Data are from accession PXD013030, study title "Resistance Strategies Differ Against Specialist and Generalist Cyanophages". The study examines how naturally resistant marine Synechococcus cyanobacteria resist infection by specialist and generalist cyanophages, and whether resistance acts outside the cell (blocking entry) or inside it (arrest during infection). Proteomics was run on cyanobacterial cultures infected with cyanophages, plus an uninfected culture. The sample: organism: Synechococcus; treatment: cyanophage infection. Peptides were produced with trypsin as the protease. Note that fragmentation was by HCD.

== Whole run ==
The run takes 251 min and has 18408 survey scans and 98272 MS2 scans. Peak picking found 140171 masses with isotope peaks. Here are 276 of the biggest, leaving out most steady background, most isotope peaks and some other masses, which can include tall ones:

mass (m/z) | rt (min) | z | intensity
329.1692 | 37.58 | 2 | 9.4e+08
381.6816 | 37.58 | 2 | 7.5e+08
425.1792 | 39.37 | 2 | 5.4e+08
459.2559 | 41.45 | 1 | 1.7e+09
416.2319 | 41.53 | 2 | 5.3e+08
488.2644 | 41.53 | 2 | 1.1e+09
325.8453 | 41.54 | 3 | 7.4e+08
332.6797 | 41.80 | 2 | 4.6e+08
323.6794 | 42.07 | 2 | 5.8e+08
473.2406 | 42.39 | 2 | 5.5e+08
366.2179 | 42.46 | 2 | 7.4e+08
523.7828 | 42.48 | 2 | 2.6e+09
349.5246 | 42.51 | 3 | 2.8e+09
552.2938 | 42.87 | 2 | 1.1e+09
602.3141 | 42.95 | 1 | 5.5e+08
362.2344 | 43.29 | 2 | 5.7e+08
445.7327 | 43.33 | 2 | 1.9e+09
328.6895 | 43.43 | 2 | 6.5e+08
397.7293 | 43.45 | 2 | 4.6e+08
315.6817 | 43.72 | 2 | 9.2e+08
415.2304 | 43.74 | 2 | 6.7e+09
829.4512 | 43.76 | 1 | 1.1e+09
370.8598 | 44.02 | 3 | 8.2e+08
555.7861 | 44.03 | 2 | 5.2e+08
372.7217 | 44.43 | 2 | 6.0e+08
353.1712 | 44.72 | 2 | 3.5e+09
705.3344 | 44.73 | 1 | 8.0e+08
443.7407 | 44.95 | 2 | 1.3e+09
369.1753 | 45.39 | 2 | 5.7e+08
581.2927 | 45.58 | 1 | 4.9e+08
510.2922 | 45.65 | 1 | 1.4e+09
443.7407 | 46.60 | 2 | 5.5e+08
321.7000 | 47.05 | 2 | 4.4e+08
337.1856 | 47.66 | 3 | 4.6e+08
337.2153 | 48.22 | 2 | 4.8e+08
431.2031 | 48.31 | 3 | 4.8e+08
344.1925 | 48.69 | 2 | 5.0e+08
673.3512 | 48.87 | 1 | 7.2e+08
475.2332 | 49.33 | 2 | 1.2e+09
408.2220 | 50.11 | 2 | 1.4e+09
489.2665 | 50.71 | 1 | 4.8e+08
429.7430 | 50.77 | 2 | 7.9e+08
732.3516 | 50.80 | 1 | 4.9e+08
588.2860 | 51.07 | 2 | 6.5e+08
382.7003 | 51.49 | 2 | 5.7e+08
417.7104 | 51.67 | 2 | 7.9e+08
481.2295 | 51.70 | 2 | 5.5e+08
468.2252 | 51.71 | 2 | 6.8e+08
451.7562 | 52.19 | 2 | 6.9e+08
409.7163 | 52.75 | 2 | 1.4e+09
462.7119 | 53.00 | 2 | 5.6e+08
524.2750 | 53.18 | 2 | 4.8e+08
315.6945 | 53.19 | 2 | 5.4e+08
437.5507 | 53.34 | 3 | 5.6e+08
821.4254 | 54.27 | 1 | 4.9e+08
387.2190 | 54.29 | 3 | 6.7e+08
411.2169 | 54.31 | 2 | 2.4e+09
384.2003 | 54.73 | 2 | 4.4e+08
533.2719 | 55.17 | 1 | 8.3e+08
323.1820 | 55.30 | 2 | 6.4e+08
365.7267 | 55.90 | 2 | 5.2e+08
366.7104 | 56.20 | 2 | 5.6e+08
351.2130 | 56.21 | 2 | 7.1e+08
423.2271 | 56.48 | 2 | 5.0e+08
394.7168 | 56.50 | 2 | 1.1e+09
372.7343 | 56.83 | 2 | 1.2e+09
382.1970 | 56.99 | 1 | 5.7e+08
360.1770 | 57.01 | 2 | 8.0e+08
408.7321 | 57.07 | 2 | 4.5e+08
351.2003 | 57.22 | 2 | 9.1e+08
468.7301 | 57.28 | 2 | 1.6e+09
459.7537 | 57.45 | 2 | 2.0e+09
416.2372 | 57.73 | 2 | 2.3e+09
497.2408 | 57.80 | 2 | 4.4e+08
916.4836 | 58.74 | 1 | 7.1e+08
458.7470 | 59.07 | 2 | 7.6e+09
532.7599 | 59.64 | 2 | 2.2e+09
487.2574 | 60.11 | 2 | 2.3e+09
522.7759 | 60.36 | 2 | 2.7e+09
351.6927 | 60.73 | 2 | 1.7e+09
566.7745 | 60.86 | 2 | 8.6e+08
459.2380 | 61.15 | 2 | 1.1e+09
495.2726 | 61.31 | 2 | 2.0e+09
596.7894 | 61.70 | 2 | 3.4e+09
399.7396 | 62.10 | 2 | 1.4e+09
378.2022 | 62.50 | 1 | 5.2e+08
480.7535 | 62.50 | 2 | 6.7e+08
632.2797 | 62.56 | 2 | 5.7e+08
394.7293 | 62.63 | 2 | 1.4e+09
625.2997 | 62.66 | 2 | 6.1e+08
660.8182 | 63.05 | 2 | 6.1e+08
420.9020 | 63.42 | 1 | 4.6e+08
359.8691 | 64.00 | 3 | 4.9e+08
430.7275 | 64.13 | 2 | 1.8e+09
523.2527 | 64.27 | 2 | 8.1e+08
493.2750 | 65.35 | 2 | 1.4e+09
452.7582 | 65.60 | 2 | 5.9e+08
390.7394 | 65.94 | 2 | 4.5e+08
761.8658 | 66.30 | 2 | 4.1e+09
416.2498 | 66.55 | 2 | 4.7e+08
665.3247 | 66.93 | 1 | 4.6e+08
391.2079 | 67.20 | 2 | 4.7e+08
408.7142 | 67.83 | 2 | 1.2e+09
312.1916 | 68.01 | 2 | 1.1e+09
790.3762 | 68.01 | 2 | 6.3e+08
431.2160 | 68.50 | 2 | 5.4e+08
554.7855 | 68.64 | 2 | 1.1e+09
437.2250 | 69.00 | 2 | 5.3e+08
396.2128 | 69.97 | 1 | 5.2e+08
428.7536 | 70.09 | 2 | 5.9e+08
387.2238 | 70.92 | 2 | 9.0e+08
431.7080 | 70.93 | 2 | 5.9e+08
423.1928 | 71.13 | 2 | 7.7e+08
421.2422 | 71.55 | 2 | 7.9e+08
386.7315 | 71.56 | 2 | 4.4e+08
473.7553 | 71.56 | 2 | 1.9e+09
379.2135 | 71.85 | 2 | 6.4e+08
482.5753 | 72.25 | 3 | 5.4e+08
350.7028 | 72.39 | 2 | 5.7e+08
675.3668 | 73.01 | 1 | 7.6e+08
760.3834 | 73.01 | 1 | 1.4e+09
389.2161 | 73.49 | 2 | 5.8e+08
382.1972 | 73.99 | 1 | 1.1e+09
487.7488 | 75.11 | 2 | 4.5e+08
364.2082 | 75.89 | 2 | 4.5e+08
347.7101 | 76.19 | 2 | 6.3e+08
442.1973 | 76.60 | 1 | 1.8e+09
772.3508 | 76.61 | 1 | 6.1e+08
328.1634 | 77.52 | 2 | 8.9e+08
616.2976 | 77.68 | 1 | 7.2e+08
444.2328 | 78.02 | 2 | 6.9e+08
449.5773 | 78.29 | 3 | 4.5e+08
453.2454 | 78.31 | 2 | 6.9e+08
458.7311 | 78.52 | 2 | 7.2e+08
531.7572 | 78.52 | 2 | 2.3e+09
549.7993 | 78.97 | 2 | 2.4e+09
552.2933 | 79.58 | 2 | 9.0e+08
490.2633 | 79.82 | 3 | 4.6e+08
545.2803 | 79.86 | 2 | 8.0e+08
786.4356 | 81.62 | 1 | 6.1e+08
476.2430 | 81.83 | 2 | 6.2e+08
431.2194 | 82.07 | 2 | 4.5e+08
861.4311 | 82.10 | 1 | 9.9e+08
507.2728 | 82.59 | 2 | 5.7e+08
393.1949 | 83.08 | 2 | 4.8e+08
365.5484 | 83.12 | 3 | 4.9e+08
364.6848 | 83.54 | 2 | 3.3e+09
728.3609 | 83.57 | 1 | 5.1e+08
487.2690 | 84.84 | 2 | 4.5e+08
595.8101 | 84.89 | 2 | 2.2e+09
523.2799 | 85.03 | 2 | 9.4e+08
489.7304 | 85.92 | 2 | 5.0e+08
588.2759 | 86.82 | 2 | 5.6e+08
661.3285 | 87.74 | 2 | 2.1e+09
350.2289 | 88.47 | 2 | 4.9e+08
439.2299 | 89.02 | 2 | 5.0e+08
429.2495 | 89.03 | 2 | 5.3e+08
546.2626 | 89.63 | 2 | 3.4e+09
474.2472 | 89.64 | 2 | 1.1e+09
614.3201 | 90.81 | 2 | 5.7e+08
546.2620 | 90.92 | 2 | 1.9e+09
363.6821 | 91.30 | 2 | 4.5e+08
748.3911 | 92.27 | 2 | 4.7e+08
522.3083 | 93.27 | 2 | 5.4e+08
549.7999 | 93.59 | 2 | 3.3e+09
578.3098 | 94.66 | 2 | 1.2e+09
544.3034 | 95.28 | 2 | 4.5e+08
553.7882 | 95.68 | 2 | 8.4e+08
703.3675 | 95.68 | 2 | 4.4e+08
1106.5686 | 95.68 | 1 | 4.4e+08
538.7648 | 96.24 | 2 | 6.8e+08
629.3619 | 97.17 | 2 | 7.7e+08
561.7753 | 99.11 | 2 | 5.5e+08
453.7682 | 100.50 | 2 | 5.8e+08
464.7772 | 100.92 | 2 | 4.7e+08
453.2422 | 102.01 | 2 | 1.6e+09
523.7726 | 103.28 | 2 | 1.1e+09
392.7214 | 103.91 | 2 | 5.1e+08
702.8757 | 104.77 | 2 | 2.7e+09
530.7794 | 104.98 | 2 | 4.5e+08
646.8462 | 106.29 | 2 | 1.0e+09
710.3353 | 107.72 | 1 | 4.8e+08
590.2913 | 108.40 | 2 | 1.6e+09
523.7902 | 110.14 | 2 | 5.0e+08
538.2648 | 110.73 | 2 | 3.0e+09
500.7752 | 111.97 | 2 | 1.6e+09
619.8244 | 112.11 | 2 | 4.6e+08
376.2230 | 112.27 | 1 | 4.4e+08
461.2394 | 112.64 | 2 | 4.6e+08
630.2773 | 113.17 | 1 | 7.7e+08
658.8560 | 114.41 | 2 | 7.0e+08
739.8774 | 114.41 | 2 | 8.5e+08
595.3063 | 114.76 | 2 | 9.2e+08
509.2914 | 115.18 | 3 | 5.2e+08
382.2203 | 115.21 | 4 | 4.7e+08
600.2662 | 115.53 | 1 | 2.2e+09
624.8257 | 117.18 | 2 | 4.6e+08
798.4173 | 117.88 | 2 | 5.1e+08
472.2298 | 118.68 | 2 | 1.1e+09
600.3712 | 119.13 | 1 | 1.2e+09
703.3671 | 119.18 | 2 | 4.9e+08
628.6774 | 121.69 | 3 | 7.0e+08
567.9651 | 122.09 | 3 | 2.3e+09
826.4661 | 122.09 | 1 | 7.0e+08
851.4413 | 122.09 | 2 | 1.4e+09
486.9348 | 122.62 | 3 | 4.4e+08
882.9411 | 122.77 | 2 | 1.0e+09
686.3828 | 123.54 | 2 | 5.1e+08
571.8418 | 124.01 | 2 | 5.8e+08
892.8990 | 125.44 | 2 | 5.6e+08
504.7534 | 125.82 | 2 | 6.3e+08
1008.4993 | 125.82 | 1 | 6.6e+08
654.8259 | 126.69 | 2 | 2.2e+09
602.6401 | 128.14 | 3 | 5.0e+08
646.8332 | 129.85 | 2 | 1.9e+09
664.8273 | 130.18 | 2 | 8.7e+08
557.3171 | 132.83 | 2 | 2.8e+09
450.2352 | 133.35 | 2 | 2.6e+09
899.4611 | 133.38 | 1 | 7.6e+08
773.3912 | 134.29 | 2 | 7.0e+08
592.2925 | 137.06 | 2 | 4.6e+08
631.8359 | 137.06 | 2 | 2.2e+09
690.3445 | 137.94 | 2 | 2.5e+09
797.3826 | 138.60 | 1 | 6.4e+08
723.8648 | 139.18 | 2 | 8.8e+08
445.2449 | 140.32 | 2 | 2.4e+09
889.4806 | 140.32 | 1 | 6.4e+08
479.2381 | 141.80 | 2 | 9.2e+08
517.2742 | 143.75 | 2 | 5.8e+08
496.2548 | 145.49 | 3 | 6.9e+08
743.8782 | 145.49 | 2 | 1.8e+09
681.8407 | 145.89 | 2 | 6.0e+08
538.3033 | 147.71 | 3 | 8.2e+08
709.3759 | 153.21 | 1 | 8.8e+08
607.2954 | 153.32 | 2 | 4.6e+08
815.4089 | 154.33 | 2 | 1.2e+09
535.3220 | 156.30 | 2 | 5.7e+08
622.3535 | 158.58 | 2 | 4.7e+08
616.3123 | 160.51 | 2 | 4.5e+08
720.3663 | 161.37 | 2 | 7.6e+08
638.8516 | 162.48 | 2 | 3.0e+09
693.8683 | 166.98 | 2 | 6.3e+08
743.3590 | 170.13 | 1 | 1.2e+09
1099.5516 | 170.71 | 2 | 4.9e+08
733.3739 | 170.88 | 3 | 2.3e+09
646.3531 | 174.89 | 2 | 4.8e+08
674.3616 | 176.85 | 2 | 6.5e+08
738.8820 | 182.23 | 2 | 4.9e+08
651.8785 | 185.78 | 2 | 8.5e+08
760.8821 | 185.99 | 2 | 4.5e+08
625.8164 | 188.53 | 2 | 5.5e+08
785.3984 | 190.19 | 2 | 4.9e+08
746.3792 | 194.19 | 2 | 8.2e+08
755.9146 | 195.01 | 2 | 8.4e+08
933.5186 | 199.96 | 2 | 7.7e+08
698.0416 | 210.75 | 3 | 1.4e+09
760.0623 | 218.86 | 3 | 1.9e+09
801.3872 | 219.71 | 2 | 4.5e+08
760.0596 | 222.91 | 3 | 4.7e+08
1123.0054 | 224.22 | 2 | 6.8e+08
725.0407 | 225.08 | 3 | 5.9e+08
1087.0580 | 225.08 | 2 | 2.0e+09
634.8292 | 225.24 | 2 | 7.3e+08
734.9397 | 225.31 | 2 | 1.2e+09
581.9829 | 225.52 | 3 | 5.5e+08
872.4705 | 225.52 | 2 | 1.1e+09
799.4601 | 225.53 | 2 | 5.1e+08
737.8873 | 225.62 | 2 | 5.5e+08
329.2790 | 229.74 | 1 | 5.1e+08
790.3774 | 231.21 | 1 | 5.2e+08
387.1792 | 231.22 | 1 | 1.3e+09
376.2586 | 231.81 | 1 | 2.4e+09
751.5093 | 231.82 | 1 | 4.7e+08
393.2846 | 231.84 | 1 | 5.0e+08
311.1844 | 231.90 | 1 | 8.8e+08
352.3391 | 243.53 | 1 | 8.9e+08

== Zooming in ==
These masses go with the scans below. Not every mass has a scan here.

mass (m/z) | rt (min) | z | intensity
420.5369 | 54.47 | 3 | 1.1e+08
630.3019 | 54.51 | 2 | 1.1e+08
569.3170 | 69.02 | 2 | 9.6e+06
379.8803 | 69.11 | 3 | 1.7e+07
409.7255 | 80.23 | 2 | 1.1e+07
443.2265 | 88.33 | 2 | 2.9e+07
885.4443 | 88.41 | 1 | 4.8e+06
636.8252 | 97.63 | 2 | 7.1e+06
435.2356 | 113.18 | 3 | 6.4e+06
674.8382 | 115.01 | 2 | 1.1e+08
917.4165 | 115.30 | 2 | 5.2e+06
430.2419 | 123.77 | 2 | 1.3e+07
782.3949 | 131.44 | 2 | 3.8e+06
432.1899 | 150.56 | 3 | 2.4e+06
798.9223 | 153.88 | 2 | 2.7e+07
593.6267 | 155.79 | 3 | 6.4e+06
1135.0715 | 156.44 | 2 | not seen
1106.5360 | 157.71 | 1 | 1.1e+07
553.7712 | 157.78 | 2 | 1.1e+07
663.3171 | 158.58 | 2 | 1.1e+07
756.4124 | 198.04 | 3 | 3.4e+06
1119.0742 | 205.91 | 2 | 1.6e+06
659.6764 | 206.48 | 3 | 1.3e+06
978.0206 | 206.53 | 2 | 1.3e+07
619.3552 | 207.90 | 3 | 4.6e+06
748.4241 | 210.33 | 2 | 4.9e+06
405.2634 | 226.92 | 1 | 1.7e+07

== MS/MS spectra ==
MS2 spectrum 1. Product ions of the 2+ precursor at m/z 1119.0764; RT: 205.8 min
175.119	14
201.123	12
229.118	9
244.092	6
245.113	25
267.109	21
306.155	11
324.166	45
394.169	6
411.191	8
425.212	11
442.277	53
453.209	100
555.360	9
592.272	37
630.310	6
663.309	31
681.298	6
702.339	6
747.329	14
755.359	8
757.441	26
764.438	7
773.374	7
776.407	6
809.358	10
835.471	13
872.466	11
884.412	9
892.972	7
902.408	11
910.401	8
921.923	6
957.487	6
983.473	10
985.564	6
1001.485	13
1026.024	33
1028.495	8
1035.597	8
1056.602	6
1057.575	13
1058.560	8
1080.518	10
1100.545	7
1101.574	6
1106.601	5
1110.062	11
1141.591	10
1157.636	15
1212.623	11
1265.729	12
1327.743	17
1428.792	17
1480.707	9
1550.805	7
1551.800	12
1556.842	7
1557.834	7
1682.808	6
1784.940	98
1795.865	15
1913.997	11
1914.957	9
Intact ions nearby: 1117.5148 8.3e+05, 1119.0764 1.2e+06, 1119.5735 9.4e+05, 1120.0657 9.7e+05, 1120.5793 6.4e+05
Interpretation: SVHEPMQTGITAIDAMIPIGR (0.99)
Peak identities:
* 175.119 = y1
* 442.277 = y4
* 555.360 = y5
* 757.441 = y7
* 872.466 = y8
* 985.564 = y9
* 1056.602 = y10
* 1157.636 = y11
* 1327.743 = y13
* 1428.792 = y14
* 1556.842 = y15
* 1784.940 = y17
* 892.972 = y17^2+
* 1913.997 = y18
* 957.487 = y18^2+
* 1026.024 = y19^2+
* 324.166 = b3
* 453.209 = b4
* 681.298 = b6
* 809.358 = b7
* 910.401 = b8
* 1080.518 = b10
* 1480.707 = b14
* 1682.808 = b16
* 1795.865 = b17
* 306.155 = b3-18
* 425.212 = a4
* 1110.062 = prec-18^2+
* 201.123 = int(ID-28)
* 229.118 = int(ID)
* 267.109 = int(HE)
* 1557.834 = y15 isotope

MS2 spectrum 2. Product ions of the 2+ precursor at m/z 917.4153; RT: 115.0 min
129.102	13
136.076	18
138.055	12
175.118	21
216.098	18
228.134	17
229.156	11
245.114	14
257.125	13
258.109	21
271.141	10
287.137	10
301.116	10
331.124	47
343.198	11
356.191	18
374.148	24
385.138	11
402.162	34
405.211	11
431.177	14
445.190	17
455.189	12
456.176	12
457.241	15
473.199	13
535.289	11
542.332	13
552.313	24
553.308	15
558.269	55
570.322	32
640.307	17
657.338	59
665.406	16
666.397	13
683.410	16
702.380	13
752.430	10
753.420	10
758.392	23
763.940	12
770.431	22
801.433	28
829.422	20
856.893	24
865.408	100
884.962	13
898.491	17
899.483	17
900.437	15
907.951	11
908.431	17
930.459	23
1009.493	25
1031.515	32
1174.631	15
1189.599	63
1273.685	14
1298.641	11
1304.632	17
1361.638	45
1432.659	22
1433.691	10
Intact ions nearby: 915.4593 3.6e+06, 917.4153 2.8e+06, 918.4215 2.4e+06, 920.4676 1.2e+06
Interpretation: TNDAAGDGTTTATVLAHAM[+15.9949] (0.95)
Peak identities:
* 374.148 = y3
* 445.190 = y4
* 558.269 = y5
* 657.338 = y6
* 758.392 = y7
* 829.422 = y8
* 930.459 = y9
* 1031.515 = y10
* 1189.599 = y12
* 1304.632 = y13
* 1361.638 = y14
* 1432.659 = y15
* 216.098 = b2
* 331.124 = b3
* 402.162 = b4
* 473.199 = b5
* 385.138 = b4-17
* 455.189 = b5-18
* 456.176 = b5-17
* 258.109 = int(DAA)
* 301.116 = int(NDA)

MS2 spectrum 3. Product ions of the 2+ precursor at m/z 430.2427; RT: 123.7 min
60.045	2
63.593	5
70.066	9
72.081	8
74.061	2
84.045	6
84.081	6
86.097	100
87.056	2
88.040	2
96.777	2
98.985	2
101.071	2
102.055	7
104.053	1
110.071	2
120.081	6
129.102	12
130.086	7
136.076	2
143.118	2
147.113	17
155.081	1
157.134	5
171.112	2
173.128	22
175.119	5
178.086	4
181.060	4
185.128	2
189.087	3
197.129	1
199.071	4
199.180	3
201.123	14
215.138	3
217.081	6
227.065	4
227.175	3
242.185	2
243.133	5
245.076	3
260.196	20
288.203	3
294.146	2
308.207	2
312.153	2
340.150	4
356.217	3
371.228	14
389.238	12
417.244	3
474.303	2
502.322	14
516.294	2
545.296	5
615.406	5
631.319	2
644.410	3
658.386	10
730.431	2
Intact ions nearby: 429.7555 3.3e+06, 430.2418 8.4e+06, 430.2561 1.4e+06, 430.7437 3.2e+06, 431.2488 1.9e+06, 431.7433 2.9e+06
Interpretation: EVELELK (0.99)
Peak identities:
* 147.113 = y1
* 260.196 = y2
* 389.238 = y3
* 502.322 = y4
* 730.431 = y6
* 129.102 = y1-18
* 130.086 = y1-17
* 242.185 = y2-18
* 371.228 = y3-18
* 340.150 = b3-18
* 102.055 = a1
* 201.123 = a2
* 215.138 = int(EL-28)
* 243.133 = int(EL)
* 356.217 = int(LEL)
* 72.081 = imm(V)
* 84.045 = imm(E-18)
* 84.081 = imm(K-17)
* 86.097 = imm(L/I)

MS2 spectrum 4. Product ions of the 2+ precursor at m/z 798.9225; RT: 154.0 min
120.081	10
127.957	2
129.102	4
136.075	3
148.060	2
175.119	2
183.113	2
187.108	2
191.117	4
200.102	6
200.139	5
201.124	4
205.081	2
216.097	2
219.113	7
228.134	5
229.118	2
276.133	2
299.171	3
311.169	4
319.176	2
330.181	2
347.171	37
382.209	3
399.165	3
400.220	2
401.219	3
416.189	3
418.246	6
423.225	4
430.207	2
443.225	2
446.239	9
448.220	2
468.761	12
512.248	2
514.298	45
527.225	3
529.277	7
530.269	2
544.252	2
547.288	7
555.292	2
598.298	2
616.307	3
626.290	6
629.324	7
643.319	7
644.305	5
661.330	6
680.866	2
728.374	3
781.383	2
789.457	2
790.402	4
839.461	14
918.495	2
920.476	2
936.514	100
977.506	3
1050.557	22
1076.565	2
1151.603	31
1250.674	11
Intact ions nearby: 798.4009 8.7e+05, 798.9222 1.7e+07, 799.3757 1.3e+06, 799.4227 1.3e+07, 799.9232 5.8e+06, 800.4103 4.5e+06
Interpretation: FAQVTNPPIDPLRE (0.99)
Peak identities:
* 148.060 = y1
* 514.298 = y4
* 629.324 = y5
* 839.461 = y7
* 936.514 = y8
* 468.761 = y8^2+
* 1050.557 = y9
* 1151.603 = y10
* 1250.674 = y11
* 219.113 = b2
* 347.171 = b3
* 446.239 = b4
* 547.288 = b5
* 661.330 = b6
* 400.220 = y3-17
* 918.495 = y8-18
* 680.866 = y12-18^2+
* 529.277 = b5-18
* 643.319 = b6-18
* 644.305 = b6-17
* 191.117 = a2
* 319.176 = a3
* 418.246 = a4
* 790.402 = prec-17^2+
* 183.113 = int(VT-18)
* 200.102 = int(AQ)
* 200.139 = int(QV-28)
* 201.124 = int(VT)
* 216.097 = int(TN)
* 228.134 = int(QV)
* 229.118 = int(ID)
* 299.171 = int(AQV)
* 423.225 = int(PPID)
* 443.225 = int(QVTN)
* 120.081 = imm(F)

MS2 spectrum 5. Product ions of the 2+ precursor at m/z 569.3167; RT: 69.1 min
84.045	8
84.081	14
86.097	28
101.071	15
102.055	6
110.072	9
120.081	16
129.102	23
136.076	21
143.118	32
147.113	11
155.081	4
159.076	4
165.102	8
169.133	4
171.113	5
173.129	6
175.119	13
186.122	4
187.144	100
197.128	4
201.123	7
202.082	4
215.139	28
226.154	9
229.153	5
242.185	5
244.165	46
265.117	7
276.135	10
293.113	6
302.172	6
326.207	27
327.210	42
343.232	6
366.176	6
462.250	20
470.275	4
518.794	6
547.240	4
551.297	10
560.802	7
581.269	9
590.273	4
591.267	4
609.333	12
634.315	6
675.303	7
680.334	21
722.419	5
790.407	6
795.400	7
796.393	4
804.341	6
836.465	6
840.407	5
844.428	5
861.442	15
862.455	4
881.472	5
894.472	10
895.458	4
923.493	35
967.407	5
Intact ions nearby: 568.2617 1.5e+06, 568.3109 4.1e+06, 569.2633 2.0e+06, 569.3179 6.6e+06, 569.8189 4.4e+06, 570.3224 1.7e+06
Interpretation: SLTNIHEVPK (0.99)
Peak identities:
* 147.113 = y1
* 244.165 = y2
* 343.232 = y3
* 609.333 = y5
* 722.419 = y6
* 836.465 = y7
* 201.123 = b2
* 302.172 = b3
* 795.400 = b7
* 894.472 = b8
* 129.102 = y1-18
* 226.154 = y2-18
* 326.207 = y3-17
* 173.129 = a2
* 560.802 = prec-17^2+
* 366.176 = int(HEV)
* 84.045 = imm(E-18)
* 84.081 = imm(K-17)
* 86.097 = imm(L/I)
* 102.055 = imm(E)
* 110.072 = imm(H)

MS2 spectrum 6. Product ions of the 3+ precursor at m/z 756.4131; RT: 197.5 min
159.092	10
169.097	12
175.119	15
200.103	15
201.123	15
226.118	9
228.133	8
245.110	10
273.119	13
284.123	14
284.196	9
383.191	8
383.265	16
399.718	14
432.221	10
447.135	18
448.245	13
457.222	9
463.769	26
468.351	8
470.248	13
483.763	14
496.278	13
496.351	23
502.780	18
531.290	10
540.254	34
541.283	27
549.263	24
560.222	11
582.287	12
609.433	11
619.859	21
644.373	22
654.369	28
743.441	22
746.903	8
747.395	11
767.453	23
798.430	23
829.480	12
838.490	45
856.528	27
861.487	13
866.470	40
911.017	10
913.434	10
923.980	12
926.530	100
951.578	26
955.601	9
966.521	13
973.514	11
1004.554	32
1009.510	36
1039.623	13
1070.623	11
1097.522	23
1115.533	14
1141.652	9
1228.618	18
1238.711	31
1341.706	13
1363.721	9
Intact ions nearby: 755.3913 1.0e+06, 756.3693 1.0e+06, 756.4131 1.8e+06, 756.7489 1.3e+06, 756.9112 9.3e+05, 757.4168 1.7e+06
Interpretation: VRIEDAGD[+57.0215]TTLLPGELIELR (0.10); or VRIED[+57.0215]AGDTTLLPGELIELR (0.10); or VRIE[+57.0215]DAGDTTLLPGELIELR (0.05)
These differ only in where the modification sits.
Peak identities for the leading candidate:
* 175.119 = y1
* 829.480 = y7
* 926.530 = y8
* 463.769 = y8^2+
* 1039.623 = y9
* 913.434 = b8
* 457.222 = b8^2+
* 1115.533 = b10
* 1228.618 = b11
* 1341.706 = b12
* 1097.522 = b10-18
* 549.263 = b10-18^2+
* 284.123 = int(PGE)

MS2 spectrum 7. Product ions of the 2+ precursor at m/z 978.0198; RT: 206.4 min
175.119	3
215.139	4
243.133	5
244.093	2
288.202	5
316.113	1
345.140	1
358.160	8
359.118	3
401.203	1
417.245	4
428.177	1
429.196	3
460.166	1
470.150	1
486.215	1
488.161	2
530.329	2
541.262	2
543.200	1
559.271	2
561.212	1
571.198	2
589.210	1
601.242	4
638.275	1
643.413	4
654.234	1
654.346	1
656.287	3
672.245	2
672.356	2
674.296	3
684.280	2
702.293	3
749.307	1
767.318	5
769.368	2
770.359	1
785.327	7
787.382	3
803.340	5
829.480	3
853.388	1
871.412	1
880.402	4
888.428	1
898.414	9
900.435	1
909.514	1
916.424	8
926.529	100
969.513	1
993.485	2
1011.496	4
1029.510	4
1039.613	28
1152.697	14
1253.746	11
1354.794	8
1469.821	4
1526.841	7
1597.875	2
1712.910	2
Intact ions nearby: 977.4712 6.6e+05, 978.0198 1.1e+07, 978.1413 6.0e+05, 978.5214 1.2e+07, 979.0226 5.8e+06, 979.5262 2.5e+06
Interpretation: IEDAGDTTLLPGELIELR (0.99)
Peak identities:
* 175.119 = y1
* 288.202 = y2
* 417.245 = y3
* 530.329 = y4
* 643.413 = y5
* 829.480 = y7
* 926.529 = y8
* 1039.613 = y9
* 1152.697 = y10
* 1253.746 = y11
* 1354.794 = y12
* 1469.821 = y13
* 1526.841 = y14
* 1597.875 = y15
* 1712.910 = y16
* 243.133 = b2
* 358.160 = b3
* 429.196 = b4
* 486.215 = b5
* 601.242 = b6
* 702.293 = b7
* 803.340 = b8
* 916.424 = b9
* 1029.510 = b10
* 684.280 = b7-18
* 785.327 = b8-18
* 898.414 = b9-18
* 1011.496 = b10-18
* 215.139 = a2
* 401.203 = a4
* 674.296 = a7
* 888.428 = a9
* 969.513 = prec-17^2+
* 244.093 = int(DAG)
* 316.113 = int(EDA)
* 345.140 = int(AGDT)
* 359.118 = int(DAGD)

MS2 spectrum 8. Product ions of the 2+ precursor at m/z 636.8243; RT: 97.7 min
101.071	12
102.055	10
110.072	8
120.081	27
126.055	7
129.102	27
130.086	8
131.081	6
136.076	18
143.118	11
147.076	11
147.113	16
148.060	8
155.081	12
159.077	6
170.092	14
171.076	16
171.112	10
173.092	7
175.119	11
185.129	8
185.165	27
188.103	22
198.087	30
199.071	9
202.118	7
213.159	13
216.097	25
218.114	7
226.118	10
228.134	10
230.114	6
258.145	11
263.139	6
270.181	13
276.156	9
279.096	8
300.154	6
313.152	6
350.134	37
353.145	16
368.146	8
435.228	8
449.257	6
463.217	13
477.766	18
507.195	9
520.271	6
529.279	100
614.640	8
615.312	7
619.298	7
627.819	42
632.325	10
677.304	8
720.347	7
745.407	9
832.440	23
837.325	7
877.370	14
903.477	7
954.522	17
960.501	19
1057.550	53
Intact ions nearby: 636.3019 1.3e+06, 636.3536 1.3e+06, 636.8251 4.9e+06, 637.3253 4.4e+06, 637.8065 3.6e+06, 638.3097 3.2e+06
Interpretation: QSPGASLNLEEK (0.99)
Peak identities:
* 147.113 = y1
* 276.156 = y2
* 632.325 = y5
* 745.407 = y6
* 832.440 = y7
* 903.477 = y8
* 960.501 = y9
* 1057.550 = y10
* 529.279 = y10^2+
* 216.097 = b2
* 313.152 = b3
* 129.102 = y1-18
* 130.086 = y1-17
* 258.145 = y2-18
* 520.271 = y10-18^2+
* 198.087 = b2-18
* 199.071 = b2-17
* 353.145 = b4-17
* 101.071 = a1
* 188.103 = a2
* 627.819 = prec-18^2+
* 131.081 = int(AS-28)
* 155.081 = int(PG)
* 159.077 = int(AS)
* 226.118 = int(PGA)
* 228.134 = int(LN)
* 102.055 = imm(E)

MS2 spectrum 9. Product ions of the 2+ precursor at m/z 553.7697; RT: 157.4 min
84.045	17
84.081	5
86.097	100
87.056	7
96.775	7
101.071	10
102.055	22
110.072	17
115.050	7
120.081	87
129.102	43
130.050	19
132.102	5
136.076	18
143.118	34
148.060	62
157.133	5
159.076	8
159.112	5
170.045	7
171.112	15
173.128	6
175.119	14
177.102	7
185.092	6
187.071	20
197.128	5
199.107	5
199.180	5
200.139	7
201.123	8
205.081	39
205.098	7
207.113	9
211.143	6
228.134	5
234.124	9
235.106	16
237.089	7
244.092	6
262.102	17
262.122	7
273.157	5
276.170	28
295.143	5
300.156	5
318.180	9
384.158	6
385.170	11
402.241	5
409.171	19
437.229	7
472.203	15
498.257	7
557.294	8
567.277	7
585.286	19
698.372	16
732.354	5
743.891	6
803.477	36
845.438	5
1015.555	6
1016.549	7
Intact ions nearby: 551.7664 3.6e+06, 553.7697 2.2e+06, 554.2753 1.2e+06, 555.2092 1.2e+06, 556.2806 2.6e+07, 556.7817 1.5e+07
Interpretation: SPTGEIIFGGE (0.99)
Peak identities:
* 148.060 = y1
* 205.081 = y2
* 262.102 = y3
* 409.171 = y4
* 185.092 = b2
* 472.203 = b5
* 585.286 = b6
* 698.372 = b7
* 845.438 = b8
* 130.050 = y1-18
* 187.071 = y2-18
* 244.092 = y3-18
* 567.277 = b6-18
* 557.294 = a6
* 87.056 = int(GG-28)
* 115.050 = int(GG)
* 159.076 = int(TG)
* 171.112 = int(PT-28)
* 177.102 = int(FG-28)
* 199.107 = int(PT)
* 205.098 = int(FG)
* 300.156 = int(GEI)
* 318.180 = int(IFG)
* 385.170 = int(PTGE)
* 498.257 = int(PTGEI)
* 84.045 = imm(E-18)
* 86.097 = imm(L/I)
* 102.055 = imm(E)
* 120.081 = imm(F)

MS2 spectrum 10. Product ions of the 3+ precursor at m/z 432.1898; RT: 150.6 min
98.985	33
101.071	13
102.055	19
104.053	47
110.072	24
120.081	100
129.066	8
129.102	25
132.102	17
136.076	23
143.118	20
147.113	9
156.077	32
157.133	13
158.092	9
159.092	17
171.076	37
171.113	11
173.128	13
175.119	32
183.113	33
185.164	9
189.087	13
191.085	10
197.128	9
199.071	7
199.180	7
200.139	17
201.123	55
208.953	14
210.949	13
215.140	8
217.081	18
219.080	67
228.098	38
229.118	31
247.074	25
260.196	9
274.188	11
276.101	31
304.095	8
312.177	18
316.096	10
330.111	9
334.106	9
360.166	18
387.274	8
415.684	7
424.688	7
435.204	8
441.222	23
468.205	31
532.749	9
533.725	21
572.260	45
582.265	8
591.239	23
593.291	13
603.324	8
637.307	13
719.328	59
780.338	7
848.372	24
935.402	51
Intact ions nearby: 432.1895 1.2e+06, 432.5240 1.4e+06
Interpretation: LDMSEFMERH (0.99)
Peak identities:
* 156.077 = y1
* 312.177 = y2
* 441.222 = y3
* 572.260 = y4
* 719.328 = y5
* 360.166 = y5^2+
* 848.372 = y6
* 424.688 = y6^2+
* 935.402 = y7
* 468.205 = y7^2+
* 533.725 = y8^2+
* 591.239 = y9^2+
* 229.118 = b2
* 415.684 = y6-18^2+
* 201.123 = a2
* 189.087 = int(SE-28)
* 191.085 = int(MS-28)
* 199.071 = int(SE-18)
* 217.081 = int(SE)
* 219.080 = int(MS)
* 247.074 = int(DM)
* 316.096 = int(DMS-18)
* 334.106 = int(DMS)
* 102.055 = imm(E)
* 104.053 = imm(M)
* 110.072 = imm(H)
* 120.081 = imm(F)

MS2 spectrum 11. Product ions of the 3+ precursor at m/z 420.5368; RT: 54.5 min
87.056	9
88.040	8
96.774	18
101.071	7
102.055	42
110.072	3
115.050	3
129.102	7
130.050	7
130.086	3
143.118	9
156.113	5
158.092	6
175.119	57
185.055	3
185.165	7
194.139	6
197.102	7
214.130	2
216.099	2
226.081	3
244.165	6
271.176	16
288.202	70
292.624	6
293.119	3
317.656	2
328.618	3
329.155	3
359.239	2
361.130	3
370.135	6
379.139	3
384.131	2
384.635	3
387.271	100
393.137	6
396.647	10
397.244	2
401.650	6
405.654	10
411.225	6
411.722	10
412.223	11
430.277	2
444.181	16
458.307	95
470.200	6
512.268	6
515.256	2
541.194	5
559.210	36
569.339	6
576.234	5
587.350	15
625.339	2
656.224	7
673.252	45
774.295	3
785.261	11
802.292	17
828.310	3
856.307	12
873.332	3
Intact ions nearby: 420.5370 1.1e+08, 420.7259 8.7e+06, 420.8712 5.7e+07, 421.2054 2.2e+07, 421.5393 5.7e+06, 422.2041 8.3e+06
Interpretation: GRDDDNEAVIR (0.99)
Peak identities:
* 175.119 = y1
* 288.202 = y2
* 387.271 = y3
* 194.139 = y3^2+
* 458.307 = y4
* 587.350 = y5
* 214.130 = b2
* 329.155 = b3
* 444.181 = b4
* 559.210 = b5
* 673.252 = b6
* 802.292 = b7
* 401.650 = b7^2+
* 873.332 = b8
* 158.092 = y1-17
* 271.176 = y2-17
* 569.339 = y5-18
* 197.102 = b2-17
* 541.194 = b5-18
* 656.224 = b6-17
* 328.618 = b6-17^2+
* 785.261 = b7-17
* 393.137 = b7-17^2+
* 856.307 = b8-17
* 774.295 = a7
* 87.056 = imm(N)
* 88.040 = imm(D)
* 102.055 = imm(E)

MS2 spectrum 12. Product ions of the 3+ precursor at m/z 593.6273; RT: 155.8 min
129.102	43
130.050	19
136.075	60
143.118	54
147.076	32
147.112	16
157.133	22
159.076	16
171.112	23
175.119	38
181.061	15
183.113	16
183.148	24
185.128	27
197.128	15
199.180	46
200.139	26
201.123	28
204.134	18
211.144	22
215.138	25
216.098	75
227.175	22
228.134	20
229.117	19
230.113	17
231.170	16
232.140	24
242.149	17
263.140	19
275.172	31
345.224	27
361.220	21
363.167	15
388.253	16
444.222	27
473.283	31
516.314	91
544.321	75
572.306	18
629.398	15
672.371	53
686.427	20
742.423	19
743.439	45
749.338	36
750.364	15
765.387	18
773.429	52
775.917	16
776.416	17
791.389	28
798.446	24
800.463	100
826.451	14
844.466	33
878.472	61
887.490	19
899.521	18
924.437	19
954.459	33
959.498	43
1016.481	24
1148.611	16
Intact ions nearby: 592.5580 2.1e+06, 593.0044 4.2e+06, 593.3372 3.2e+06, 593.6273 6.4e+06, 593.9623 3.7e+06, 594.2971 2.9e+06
Interpretation: SQFASDLDAATQAQLGR (0.99)
Peak identities:
* 175.119 = y1
* 232.140 = y2
* 345.224 = y3
* 473.283 = y4
* 544.321 = y5
* 672.371 = y6
* 773.429 = y7
* 844.466 = y8
* 572.306 = y11^2+
* 216.098 = b2
* 363.167 = b3
* 749.338 = b7
* 826.451 = y8-18

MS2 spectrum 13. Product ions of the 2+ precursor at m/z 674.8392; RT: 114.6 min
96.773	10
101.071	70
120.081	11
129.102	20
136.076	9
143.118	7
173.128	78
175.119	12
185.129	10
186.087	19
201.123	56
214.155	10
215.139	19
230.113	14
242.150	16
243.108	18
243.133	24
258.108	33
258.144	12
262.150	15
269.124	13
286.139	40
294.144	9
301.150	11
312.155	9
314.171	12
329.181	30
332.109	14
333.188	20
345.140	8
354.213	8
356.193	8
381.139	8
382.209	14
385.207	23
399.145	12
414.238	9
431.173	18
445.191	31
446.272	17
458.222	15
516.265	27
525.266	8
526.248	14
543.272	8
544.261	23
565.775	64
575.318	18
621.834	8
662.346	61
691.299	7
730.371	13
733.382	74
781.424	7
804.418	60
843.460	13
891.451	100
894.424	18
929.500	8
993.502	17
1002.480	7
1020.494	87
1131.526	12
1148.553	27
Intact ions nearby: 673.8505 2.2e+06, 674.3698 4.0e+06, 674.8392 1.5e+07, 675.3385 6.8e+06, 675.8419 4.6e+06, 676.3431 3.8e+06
Interpretation: SLQESAASELASR (0.99)
Peak identities:
* 175.119 = y1
* 262.150 = y2
* 333.188 = y3
* 446.272 = y4
* 575.318 = y5
* 662.346 = y6
* 733.382 = y7
* 804.418 = y8
* 891.451 = y9
* 1020.494 = y10
* 1148.553 = y11
* 201.123 = b2
* 329.181 = b3
* 458.222 = b4
* 1002.480 = y10-18
* 1131.526 = y11-17
* 565.775 = y11-18^2+
* 312.155 = b3-17
* 173.128 = a2
* 185.129 = int(LA)
* 214.155 = int(LQ-28)
* 215.139 = int(EL-28)
* 230.113 = int(SAA)
* 242.150 = int(LQ)
* 243.133 = int(EL)
* 258.108 = int(QE)
* 314.171 = int(ELA)
* 345.140 = int(QES)
* 101.071 = imm(Q)

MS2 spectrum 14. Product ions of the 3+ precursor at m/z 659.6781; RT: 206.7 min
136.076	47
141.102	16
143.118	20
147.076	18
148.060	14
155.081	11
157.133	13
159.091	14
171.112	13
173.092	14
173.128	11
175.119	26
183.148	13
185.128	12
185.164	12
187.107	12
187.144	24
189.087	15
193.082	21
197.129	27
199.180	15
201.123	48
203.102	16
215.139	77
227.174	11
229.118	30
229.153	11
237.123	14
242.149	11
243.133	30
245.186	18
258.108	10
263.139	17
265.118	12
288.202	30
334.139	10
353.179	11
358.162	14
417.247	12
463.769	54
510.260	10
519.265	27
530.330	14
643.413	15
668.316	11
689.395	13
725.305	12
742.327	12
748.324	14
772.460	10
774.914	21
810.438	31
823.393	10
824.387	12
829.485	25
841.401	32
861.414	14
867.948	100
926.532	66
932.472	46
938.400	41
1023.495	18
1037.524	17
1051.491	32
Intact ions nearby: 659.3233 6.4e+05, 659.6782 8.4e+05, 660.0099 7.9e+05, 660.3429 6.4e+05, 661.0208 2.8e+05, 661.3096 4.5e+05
Against scan 7, the neutral mass is about 21.99 Da heavier. Shared peaks include that scan's b3, y1, y2, y3, y4, y5, y7 and y8. Shifted by that mass: that scan's b9 to 938.400, b10 to 1051.491.
Interpretation: IEDAGDTTLLPGELIELR, carrying a sodium ion in place of a proton (+21.982 Da) at an undetermined site (0.90)
Peak identities:
* 175.119 = y1
* 288.202 = y2
* 417.247 = y3
* 530.330 = y4
* 643.413 = y5
* 772.460 = y6
* 829.485 = y7
* 926.532 = y8
* 463.769 = y8^2+
* 774.914 = y14^2+
* 810.438 = y15^2+
* 867.948 = y16^2+
* 932.472 = y17^2+
* 243.133 = b2
* 358.162 = b3
* 938.400 = b9
* 1051.491 = b10
* 215.139 = a2
* 1023.495 = a10
* 155.081 = int(PG)
* 199.180 = int(LL-28)
* 203.102 = int(TT)
* 227.174 = int(LL)

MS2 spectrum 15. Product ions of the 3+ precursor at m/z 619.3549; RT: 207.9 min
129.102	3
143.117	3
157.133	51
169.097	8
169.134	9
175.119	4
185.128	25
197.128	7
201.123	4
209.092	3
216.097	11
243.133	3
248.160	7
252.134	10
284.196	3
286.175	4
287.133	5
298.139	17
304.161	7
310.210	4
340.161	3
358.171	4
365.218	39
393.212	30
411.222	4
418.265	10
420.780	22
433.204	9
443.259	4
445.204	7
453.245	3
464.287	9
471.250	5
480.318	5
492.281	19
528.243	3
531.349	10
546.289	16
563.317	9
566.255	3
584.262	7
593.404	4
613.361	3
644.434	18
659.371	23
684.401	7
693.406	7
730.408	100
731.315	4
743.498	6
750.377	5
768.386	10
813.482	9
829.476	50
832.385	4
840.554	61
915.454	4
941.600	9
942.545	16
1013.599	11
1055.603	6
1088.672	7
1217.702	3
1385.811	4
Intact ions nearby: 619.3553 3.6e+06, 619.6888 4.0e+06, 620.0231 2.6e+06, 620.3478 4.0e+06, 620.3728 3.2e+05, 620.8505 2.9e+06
Interpretation: AITGGAPAEFTPVLLGITK (0.99)
Peak identities:
* 248.160 = y2
* 418.265 = y4
* 531.349 = y5
* 644.434 = y6
* 743.498 = y7
* 840.554 = y8
* 420.780 = y8^2+
* 941.600 = y9
* 1088.672 = y10
* 1217.702 = y11
* 1385.811 = y13
* 693.406 = y13^2+
* 185.128 = b2
* 286.175 = b3
* 471.250 = b6
* 768.386 = b9
* 915.454 = b10
* 129.102 = y1-18
* 201.123 = y4-17^2+
* 684.401 = y13-18^2+
* 453.245 = b6-18
* 750.377 = b9-18
* 157.133 = a2
* 443.259 = a6
* 216.097 = int(TGG)
* 284.196 = int(LLG)
* 287.133 = int(TGGA)
* 298.139 = int(PAE)
* 310.210 = int(PVL)
* 445.204 = int(PAEF)
* 480.318 = int(PVLLG)
* 593.404 = int(PVLLGI)

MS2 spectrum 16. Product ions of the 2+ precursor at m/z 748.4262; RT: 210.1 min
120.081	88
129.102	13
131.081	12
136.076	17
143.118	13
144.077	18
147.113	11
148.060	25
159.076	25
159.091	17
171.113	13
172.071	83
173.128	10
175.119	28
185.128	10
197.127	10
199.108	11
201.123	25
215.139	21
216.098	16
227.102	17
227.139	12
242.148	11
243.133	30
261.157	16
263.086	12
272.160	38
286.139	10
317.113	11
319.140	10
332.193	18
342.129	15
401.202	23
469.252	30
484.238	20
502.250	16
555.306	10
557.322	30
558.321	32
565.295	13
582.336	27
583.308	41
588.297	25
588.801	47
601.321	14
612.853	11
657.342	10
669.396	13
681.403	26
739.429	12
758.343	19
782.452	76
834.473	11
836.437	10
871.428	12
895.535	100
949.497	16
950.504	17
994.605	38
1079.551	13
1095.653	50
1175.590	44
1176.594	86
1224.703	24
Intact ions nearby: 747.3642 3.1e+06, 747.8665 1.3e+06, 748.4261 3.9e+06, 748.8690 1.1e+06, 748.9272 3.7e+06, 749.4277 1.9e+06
Interpretation: SALETVLTVLHAGGK (0.99)
Peak identities:
* 147.113 = y1
* 261.157 = y3
* 332.193 = y4
* 469.252 = y5
* 582.336 = y6
* 681.403 = y7
* 782.452 = y8
* 895.535 = y9
* 994.605 = y10
* 1095.653 = y11
* 1224.703 = y12
* 612.853 = y12^2+
* 669.396 = y13^2+
* 159.076 = b2
* 272.160 = b3
* 401.202 = b4
* 502.250 = b5
* 601.321 = b6
* 129.102 = y1-18
* 484.238 = b5-18
* 583.308 = b6-18
* 131.081 = a2
* 739.429 = prec-18^2+
* 173.128 = int(TV-28)
* 185.128 = int(AL)
* 197.127 = int(LT-18)
* 201.123 = int(TV)
* 215.139 = int(LT)
* 243.133 = int(LE)

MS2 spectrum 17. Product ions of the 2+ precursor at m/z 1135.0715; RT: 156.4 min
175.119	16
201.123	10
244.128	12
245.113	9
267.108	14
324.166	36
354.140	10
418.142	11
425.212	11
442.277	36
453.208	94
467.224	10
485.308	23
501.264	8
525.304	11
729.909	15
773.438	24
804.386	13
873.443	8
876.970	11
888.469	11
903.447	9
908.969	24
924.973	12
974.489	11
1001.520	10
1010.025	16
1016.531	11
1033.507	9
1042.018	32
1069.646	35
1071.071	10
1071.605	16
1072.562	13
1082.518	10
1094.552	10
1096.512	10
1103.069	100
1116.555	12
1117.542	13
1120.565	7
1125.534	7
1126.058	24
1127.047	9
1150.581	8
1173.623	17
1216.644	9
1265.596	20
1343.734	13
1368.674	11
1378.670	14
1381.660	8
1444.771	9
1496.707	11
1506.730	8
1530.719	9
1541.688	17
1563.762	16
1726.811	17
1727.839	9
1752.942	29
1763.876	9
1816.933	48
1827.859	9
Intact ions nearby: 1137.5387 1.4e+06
Against scan 1, the neutral mass is about 31.99 Da heavier. Shared peaks include that scan's b3, b4, y1 and y4. Shifted by that mass, divided by the ion's charge: that scan's b17 to 1827.859, y17 to 1816.933, y17^2+ to 908.969, y19^2+ to 1042.018.
Interpretation: SVHEPM[+15.9949]QTGITAIDAM[+15.9949]IPIGR (0.98)
Peak identities:
* 175.119 = y1
* 442.277 = y4
* 773.438 = y7
* 888.469 = y8
* 1173.623 = y11
* 1343.734 = y13
* 1444.771 = y14
* 1816.933 = y17
* 908.969 = y17^2+
* 1042.018 = y19^2+
* 324.166 = b3
* 453.208 = b4
* 1096.512 = b10
* 1381.660 = b13
* 1496.707 = b14
* 1827.859 = b17
* 876.970 = y17-64^2+
* 1010.025 = y19-64^2+
* 1033.507 = y19-17^2+
* 425.212 = a4
* 1103.069 = prec-64^2+
* 1126.058 = prec-18^2+
* 267.108 = int(HE)

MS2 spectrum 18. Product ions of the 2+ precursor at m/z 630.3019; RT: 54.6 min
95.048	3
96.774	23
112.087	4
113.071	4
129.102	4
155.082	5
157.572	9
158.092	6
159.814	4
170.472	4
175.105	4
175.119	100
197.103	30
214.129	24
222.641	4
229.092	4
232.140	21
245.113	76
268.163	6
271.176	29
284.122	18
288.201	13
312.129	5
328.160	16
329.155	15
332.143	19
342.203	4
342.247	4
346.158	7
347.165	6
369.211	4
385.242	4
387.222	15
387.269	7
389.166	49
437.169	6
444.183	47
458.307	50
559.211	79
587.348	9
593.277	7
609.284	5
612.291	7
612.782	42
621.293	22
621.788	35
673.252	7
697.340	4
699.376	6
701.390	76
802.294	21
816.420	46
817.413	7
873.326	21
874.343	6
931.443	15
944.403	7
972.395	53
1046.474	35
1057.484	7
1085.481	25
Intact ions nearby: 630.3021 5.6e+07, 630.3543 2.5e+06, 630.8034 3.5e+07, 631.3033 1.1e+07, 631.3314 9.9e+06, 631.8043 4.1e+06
Same neutral mass as scan 11, in a different charge state and at about the same time. Shared peaks include scan 11's b6, b7, b8, y1, y2, y3, y4 and y5.
Interpretation: GRDDDNEAVIR (0.99)
Peak identities:
* 175.119 = y1
* 288.201 = y2
* 387.269 = y3
* 458.307 = y4
* 587.348 = y5
* 701.390 = y6
* 816.420 = y7
* 931.443 = y8
* 1046.474 = y9
* 214.129 = b2
* 329.155 = b3
* 444.183 = b4
* 559.211 = b5
* 673.252 = b6
* 802.294 = b7
* 873.326 = b8
* 437.169 = b8^2+
* 972.395 = b9
* 1085.481 = b10
* 158.092 = y1-17
* 271.176 = y2-17
* 593.277 = y10-17^2+
* 197.103 = b2-17
* 312.129 = b3-17
* 944.403 = a9
* 1057.484 = a10
* 621.293 = prec-18^2+
* 621.788 = prec-17^2+
* 112.087 = imm(R-17)

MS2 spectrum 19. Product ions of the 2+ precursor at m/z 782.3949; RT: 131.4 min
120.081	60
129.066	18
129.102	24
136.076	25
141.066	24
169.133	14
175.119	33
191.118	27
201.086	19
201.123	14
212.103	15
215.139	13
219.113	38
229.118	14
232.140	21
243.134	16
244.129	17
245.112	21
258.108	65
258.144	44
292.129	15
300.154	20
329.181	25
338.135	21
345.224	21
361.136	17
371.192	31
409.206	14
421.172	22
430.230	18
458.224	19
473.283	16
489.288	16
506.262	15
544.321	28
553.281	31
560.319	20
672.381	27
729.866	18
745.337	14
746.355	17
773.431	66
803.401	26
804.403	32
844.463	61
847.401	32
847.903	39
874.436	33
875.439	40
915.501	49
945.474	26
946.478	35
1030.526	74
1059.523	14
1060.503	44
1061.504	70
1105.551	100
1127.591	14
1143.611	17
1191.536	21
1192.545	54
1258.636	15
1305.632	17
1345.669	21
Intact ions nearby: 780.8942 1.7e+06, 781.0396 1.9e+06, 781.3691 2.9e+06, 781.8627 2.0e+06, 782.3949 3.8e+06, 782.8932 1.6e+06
Relative to scan 12, the neutral mass is about 215.08 Da lighter. The peaks in common include scan 12's y1, y2, y3, y4, y5, y6, y7 and y8.
Interpretation: FASDLDAATQAQLGR (0.99)
Peak identities:
* 175.119 = y1
* 232.140 = y2
* 345.224 = y3
* 473.283 = y4
* 544.321 = y5
* 672.381 = y6
* 773.431 = y7
* 844.463 = y8
* 915.501 = y9
* 1030.526 = y10
* 1143.611 = y11
* 1258.636 = y12
* 1345.669 = y13
* 219.113 = b2
* 421.172 = b4
* 191.118 = a2
* 244.129 = int(AAT)
* 258.108 = int(DAA)
* 300.154 = int(LDA)
* 371.192 = int(LDAA)
* 120.081 = imm(F)

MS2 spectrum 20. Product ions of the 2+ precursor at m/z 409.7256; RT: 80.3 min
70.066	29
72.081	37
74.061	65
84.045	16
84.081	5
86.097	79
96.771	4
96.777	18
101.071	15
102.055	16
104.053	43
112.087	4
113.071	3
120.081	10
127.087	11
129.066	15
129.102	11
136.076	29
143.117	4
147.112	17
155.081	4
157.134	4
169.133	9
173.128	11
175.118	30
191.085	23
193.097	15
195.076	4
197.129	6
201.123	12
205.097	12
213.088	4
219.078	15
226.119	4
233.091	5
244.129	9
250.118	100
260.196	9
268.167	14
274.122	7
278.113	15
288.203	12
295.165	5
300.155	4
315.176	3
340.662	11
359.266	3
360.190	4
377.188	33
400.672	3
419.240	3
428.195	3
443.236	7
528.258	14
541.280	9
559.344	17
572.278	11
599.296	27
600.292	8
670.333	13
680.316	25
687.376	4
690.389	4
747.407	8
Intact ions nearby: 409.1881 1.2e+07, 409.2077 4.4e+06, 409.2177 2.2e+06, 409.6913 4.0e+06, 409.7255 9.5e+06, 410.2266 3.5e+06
Interpretation: AGMAEVIK (0.98)
Peak identities:
* 147.112 = y1
* 260.196 = y2
* 359.266 = y3
* 559.344 = y5
* 690.389 = y6
* 747.407 = y7
* 129.066 = b2
* 129.102 = y1-18
* 101.071 = a2
* 300.155 = int(AEV)
* 72.081 = imm(V)
* 84.045 = imm(E-18)
* 84.081 = imm(K-17)
* 86.097 = imm(L/I)
* 102.055 = imm(E)
* 104.053 = imm(M)

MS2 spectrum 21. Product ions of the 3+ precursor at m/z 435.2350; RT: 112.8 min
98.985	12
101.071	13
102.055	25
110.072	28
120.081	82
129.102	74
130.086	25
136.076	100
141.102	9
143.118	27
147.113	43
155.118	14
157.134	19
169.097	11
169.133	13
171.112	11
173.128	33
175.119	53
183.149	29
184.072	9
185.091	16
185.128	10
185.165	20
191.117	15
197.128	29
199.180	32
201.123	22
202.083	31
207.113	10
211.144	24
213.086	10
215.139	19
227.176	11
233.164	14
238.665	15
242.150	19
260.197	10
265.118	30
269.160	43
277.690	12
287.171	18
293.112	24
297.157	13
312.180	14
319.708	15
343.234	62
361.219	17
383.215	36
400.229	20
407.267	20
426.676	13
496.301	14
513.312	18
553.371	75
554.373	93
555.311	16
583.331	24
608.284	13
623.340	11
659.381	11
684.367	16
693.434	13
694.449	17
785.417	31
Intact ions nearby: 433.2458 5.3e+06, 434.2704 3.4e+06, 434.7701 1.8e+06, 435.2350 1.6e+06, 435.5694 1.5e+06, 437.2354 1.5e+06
Interpretation: unknown

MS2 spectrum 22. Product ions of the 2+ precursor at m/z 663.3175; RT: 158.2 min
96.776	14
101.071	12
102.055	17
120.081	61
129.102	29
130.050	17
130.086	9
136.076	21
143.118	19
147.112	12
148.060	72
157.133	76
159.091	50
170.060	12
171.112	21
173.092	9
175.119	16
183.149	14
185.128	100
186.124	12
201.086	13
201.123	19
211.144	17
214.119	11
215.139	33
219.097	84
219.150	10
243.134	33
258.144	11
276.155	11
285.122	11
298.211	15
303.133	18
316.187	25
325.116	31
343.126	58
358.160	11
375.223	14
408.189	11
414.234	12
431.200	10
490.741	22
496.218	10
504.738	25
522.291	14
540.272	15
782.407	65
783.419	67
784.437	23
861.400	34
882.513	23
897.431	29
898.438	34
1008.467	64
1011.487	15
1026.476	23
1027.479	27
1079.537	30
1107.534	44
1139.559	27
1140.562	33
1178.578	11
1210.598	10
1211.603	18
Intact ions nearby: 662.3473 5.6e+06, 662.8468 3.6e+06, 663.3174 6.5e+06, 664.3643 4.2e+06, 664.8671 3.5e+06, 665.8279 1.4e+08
Interpretation: WQNRFEFVAE (0.99)
Peak identities:
* 148.060 = y1
* 219.097 = y2
* 1011.487 = y8
* 1139.559 = y9
* 861.400 = b6
* 431.200 = b6^2+
* 1008.467 = b7
* 504.738 = b7^2+
* 1107.534 = b8
* 1178.578 = b9
* 130.050 = y1-18
* 201.086 = y2-18
* 496.218 = b7-17^2+
* 1079.537 = a8
* 101.071 = imm(Q)
* 102.055 = imm(E)
* 120.081 = imm(F)
* 159.091 = imm(W)
* 1140.562 = y9 isotope

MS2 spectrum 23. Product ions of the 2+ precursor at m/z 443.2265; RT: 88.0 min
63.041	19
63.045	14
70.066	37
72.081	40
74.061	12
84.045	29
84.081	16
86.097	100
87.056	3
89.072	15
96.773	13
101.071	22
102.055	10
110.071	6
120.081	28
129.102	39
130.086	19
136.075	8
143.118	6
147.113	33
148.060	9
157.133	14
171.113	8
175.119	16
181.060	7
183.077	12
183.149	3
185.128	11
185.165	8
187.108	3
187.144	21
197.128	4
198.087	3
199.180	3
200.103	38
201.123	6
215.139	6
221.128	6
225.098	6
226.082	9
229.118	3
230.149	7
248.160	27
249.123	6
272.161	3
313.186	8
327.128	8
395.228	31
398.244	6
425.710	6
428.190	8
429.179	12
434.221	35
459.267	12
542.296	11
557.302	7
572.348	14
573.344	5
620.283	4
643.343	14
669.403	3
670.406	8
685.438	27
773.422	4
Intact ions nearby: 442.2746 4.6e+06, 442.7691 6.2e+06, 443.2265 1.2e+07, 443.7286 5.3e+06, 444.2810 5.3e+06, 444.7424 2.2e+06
Interpretation: QNTFFTK (0.99)
Peak identities:
* 147.113 = y1
* 248.160 = y2
* 395.228 = y3
* 542.296 = y4
* 643.343 = y5
* 129.102 = y1-18
* 130.086 = y1-17
* 230.149 = y2-18
* 225.098 = b2-18
* 226.082 = b2-17
* 327.128 = b3-17
* 620.283 = b5-18
* 101.071 = a1
* 434.221 = prec-18^2+
* 74.061 = imm(T)
* 84.045 = imm(Q-17)
* 84.081 = imm(K-17)
* 87.056 = imm(N)
* 120.081 = imm(F)

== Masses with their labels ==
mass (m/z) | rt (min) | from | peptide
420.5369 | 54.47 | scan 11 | GRDDDNEAVIR
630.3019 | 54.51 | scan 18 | GRDDDNEAVIR
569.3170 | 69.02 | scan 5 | SLTNIHEVPK
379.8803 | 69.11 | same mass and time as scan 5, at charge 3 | SLTNIHEVPK
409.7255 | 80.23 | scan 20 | AGMAEVIK
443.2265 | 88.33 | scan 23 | QNTFFTK
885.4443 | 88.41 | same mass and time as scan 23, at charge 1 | QNTFFTK
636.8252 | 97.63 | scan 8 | QSPGASLNLEEK
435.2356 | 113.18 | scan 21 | unlabelled
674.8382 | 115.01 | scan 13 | SLQESAASELASR
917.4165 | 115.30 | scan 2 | TNDAAGDGTTTATVLAHAM[+15.9949]
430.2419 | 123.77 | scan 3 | EVELELK
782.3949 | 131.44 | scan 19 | FASDLDAATQAQLGR
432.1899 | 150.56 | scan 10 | LDMSEFMERH
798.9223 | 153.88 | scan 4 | FAQVTNPPIDPLRE
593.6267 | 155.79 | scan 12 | SQFASDLDAATQAQLGR
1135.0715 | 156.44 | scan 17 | SVHEPM[+15.9949]QTGITAIDAM[+15.9949]IPIGR
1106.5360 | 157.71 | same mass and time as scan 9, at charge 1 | SPTGEIIFGGE
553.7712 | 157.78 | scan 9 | SPTGEIIFGGE
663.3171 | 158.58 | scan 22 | WQNRFEFVAE
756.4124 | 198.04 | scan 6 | VRIEDAGD[+57.0215]TTLLPGELIELR (only a guess)
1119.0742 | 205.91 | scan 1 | SVHEPMQTGITAIDAMIPIGR
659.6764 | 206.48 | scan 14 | IEDAGDTTLLPGELIELR with a sodium ion in place of a proton (+21.982 Da); the site is not settled
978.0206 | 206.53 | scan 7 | IEDAGDTTLLPGELIELR
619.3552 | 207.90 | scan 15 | AITGGAPAEFTPVLLGITK
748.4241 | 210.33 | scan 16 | SALETVLTVLHAGGK
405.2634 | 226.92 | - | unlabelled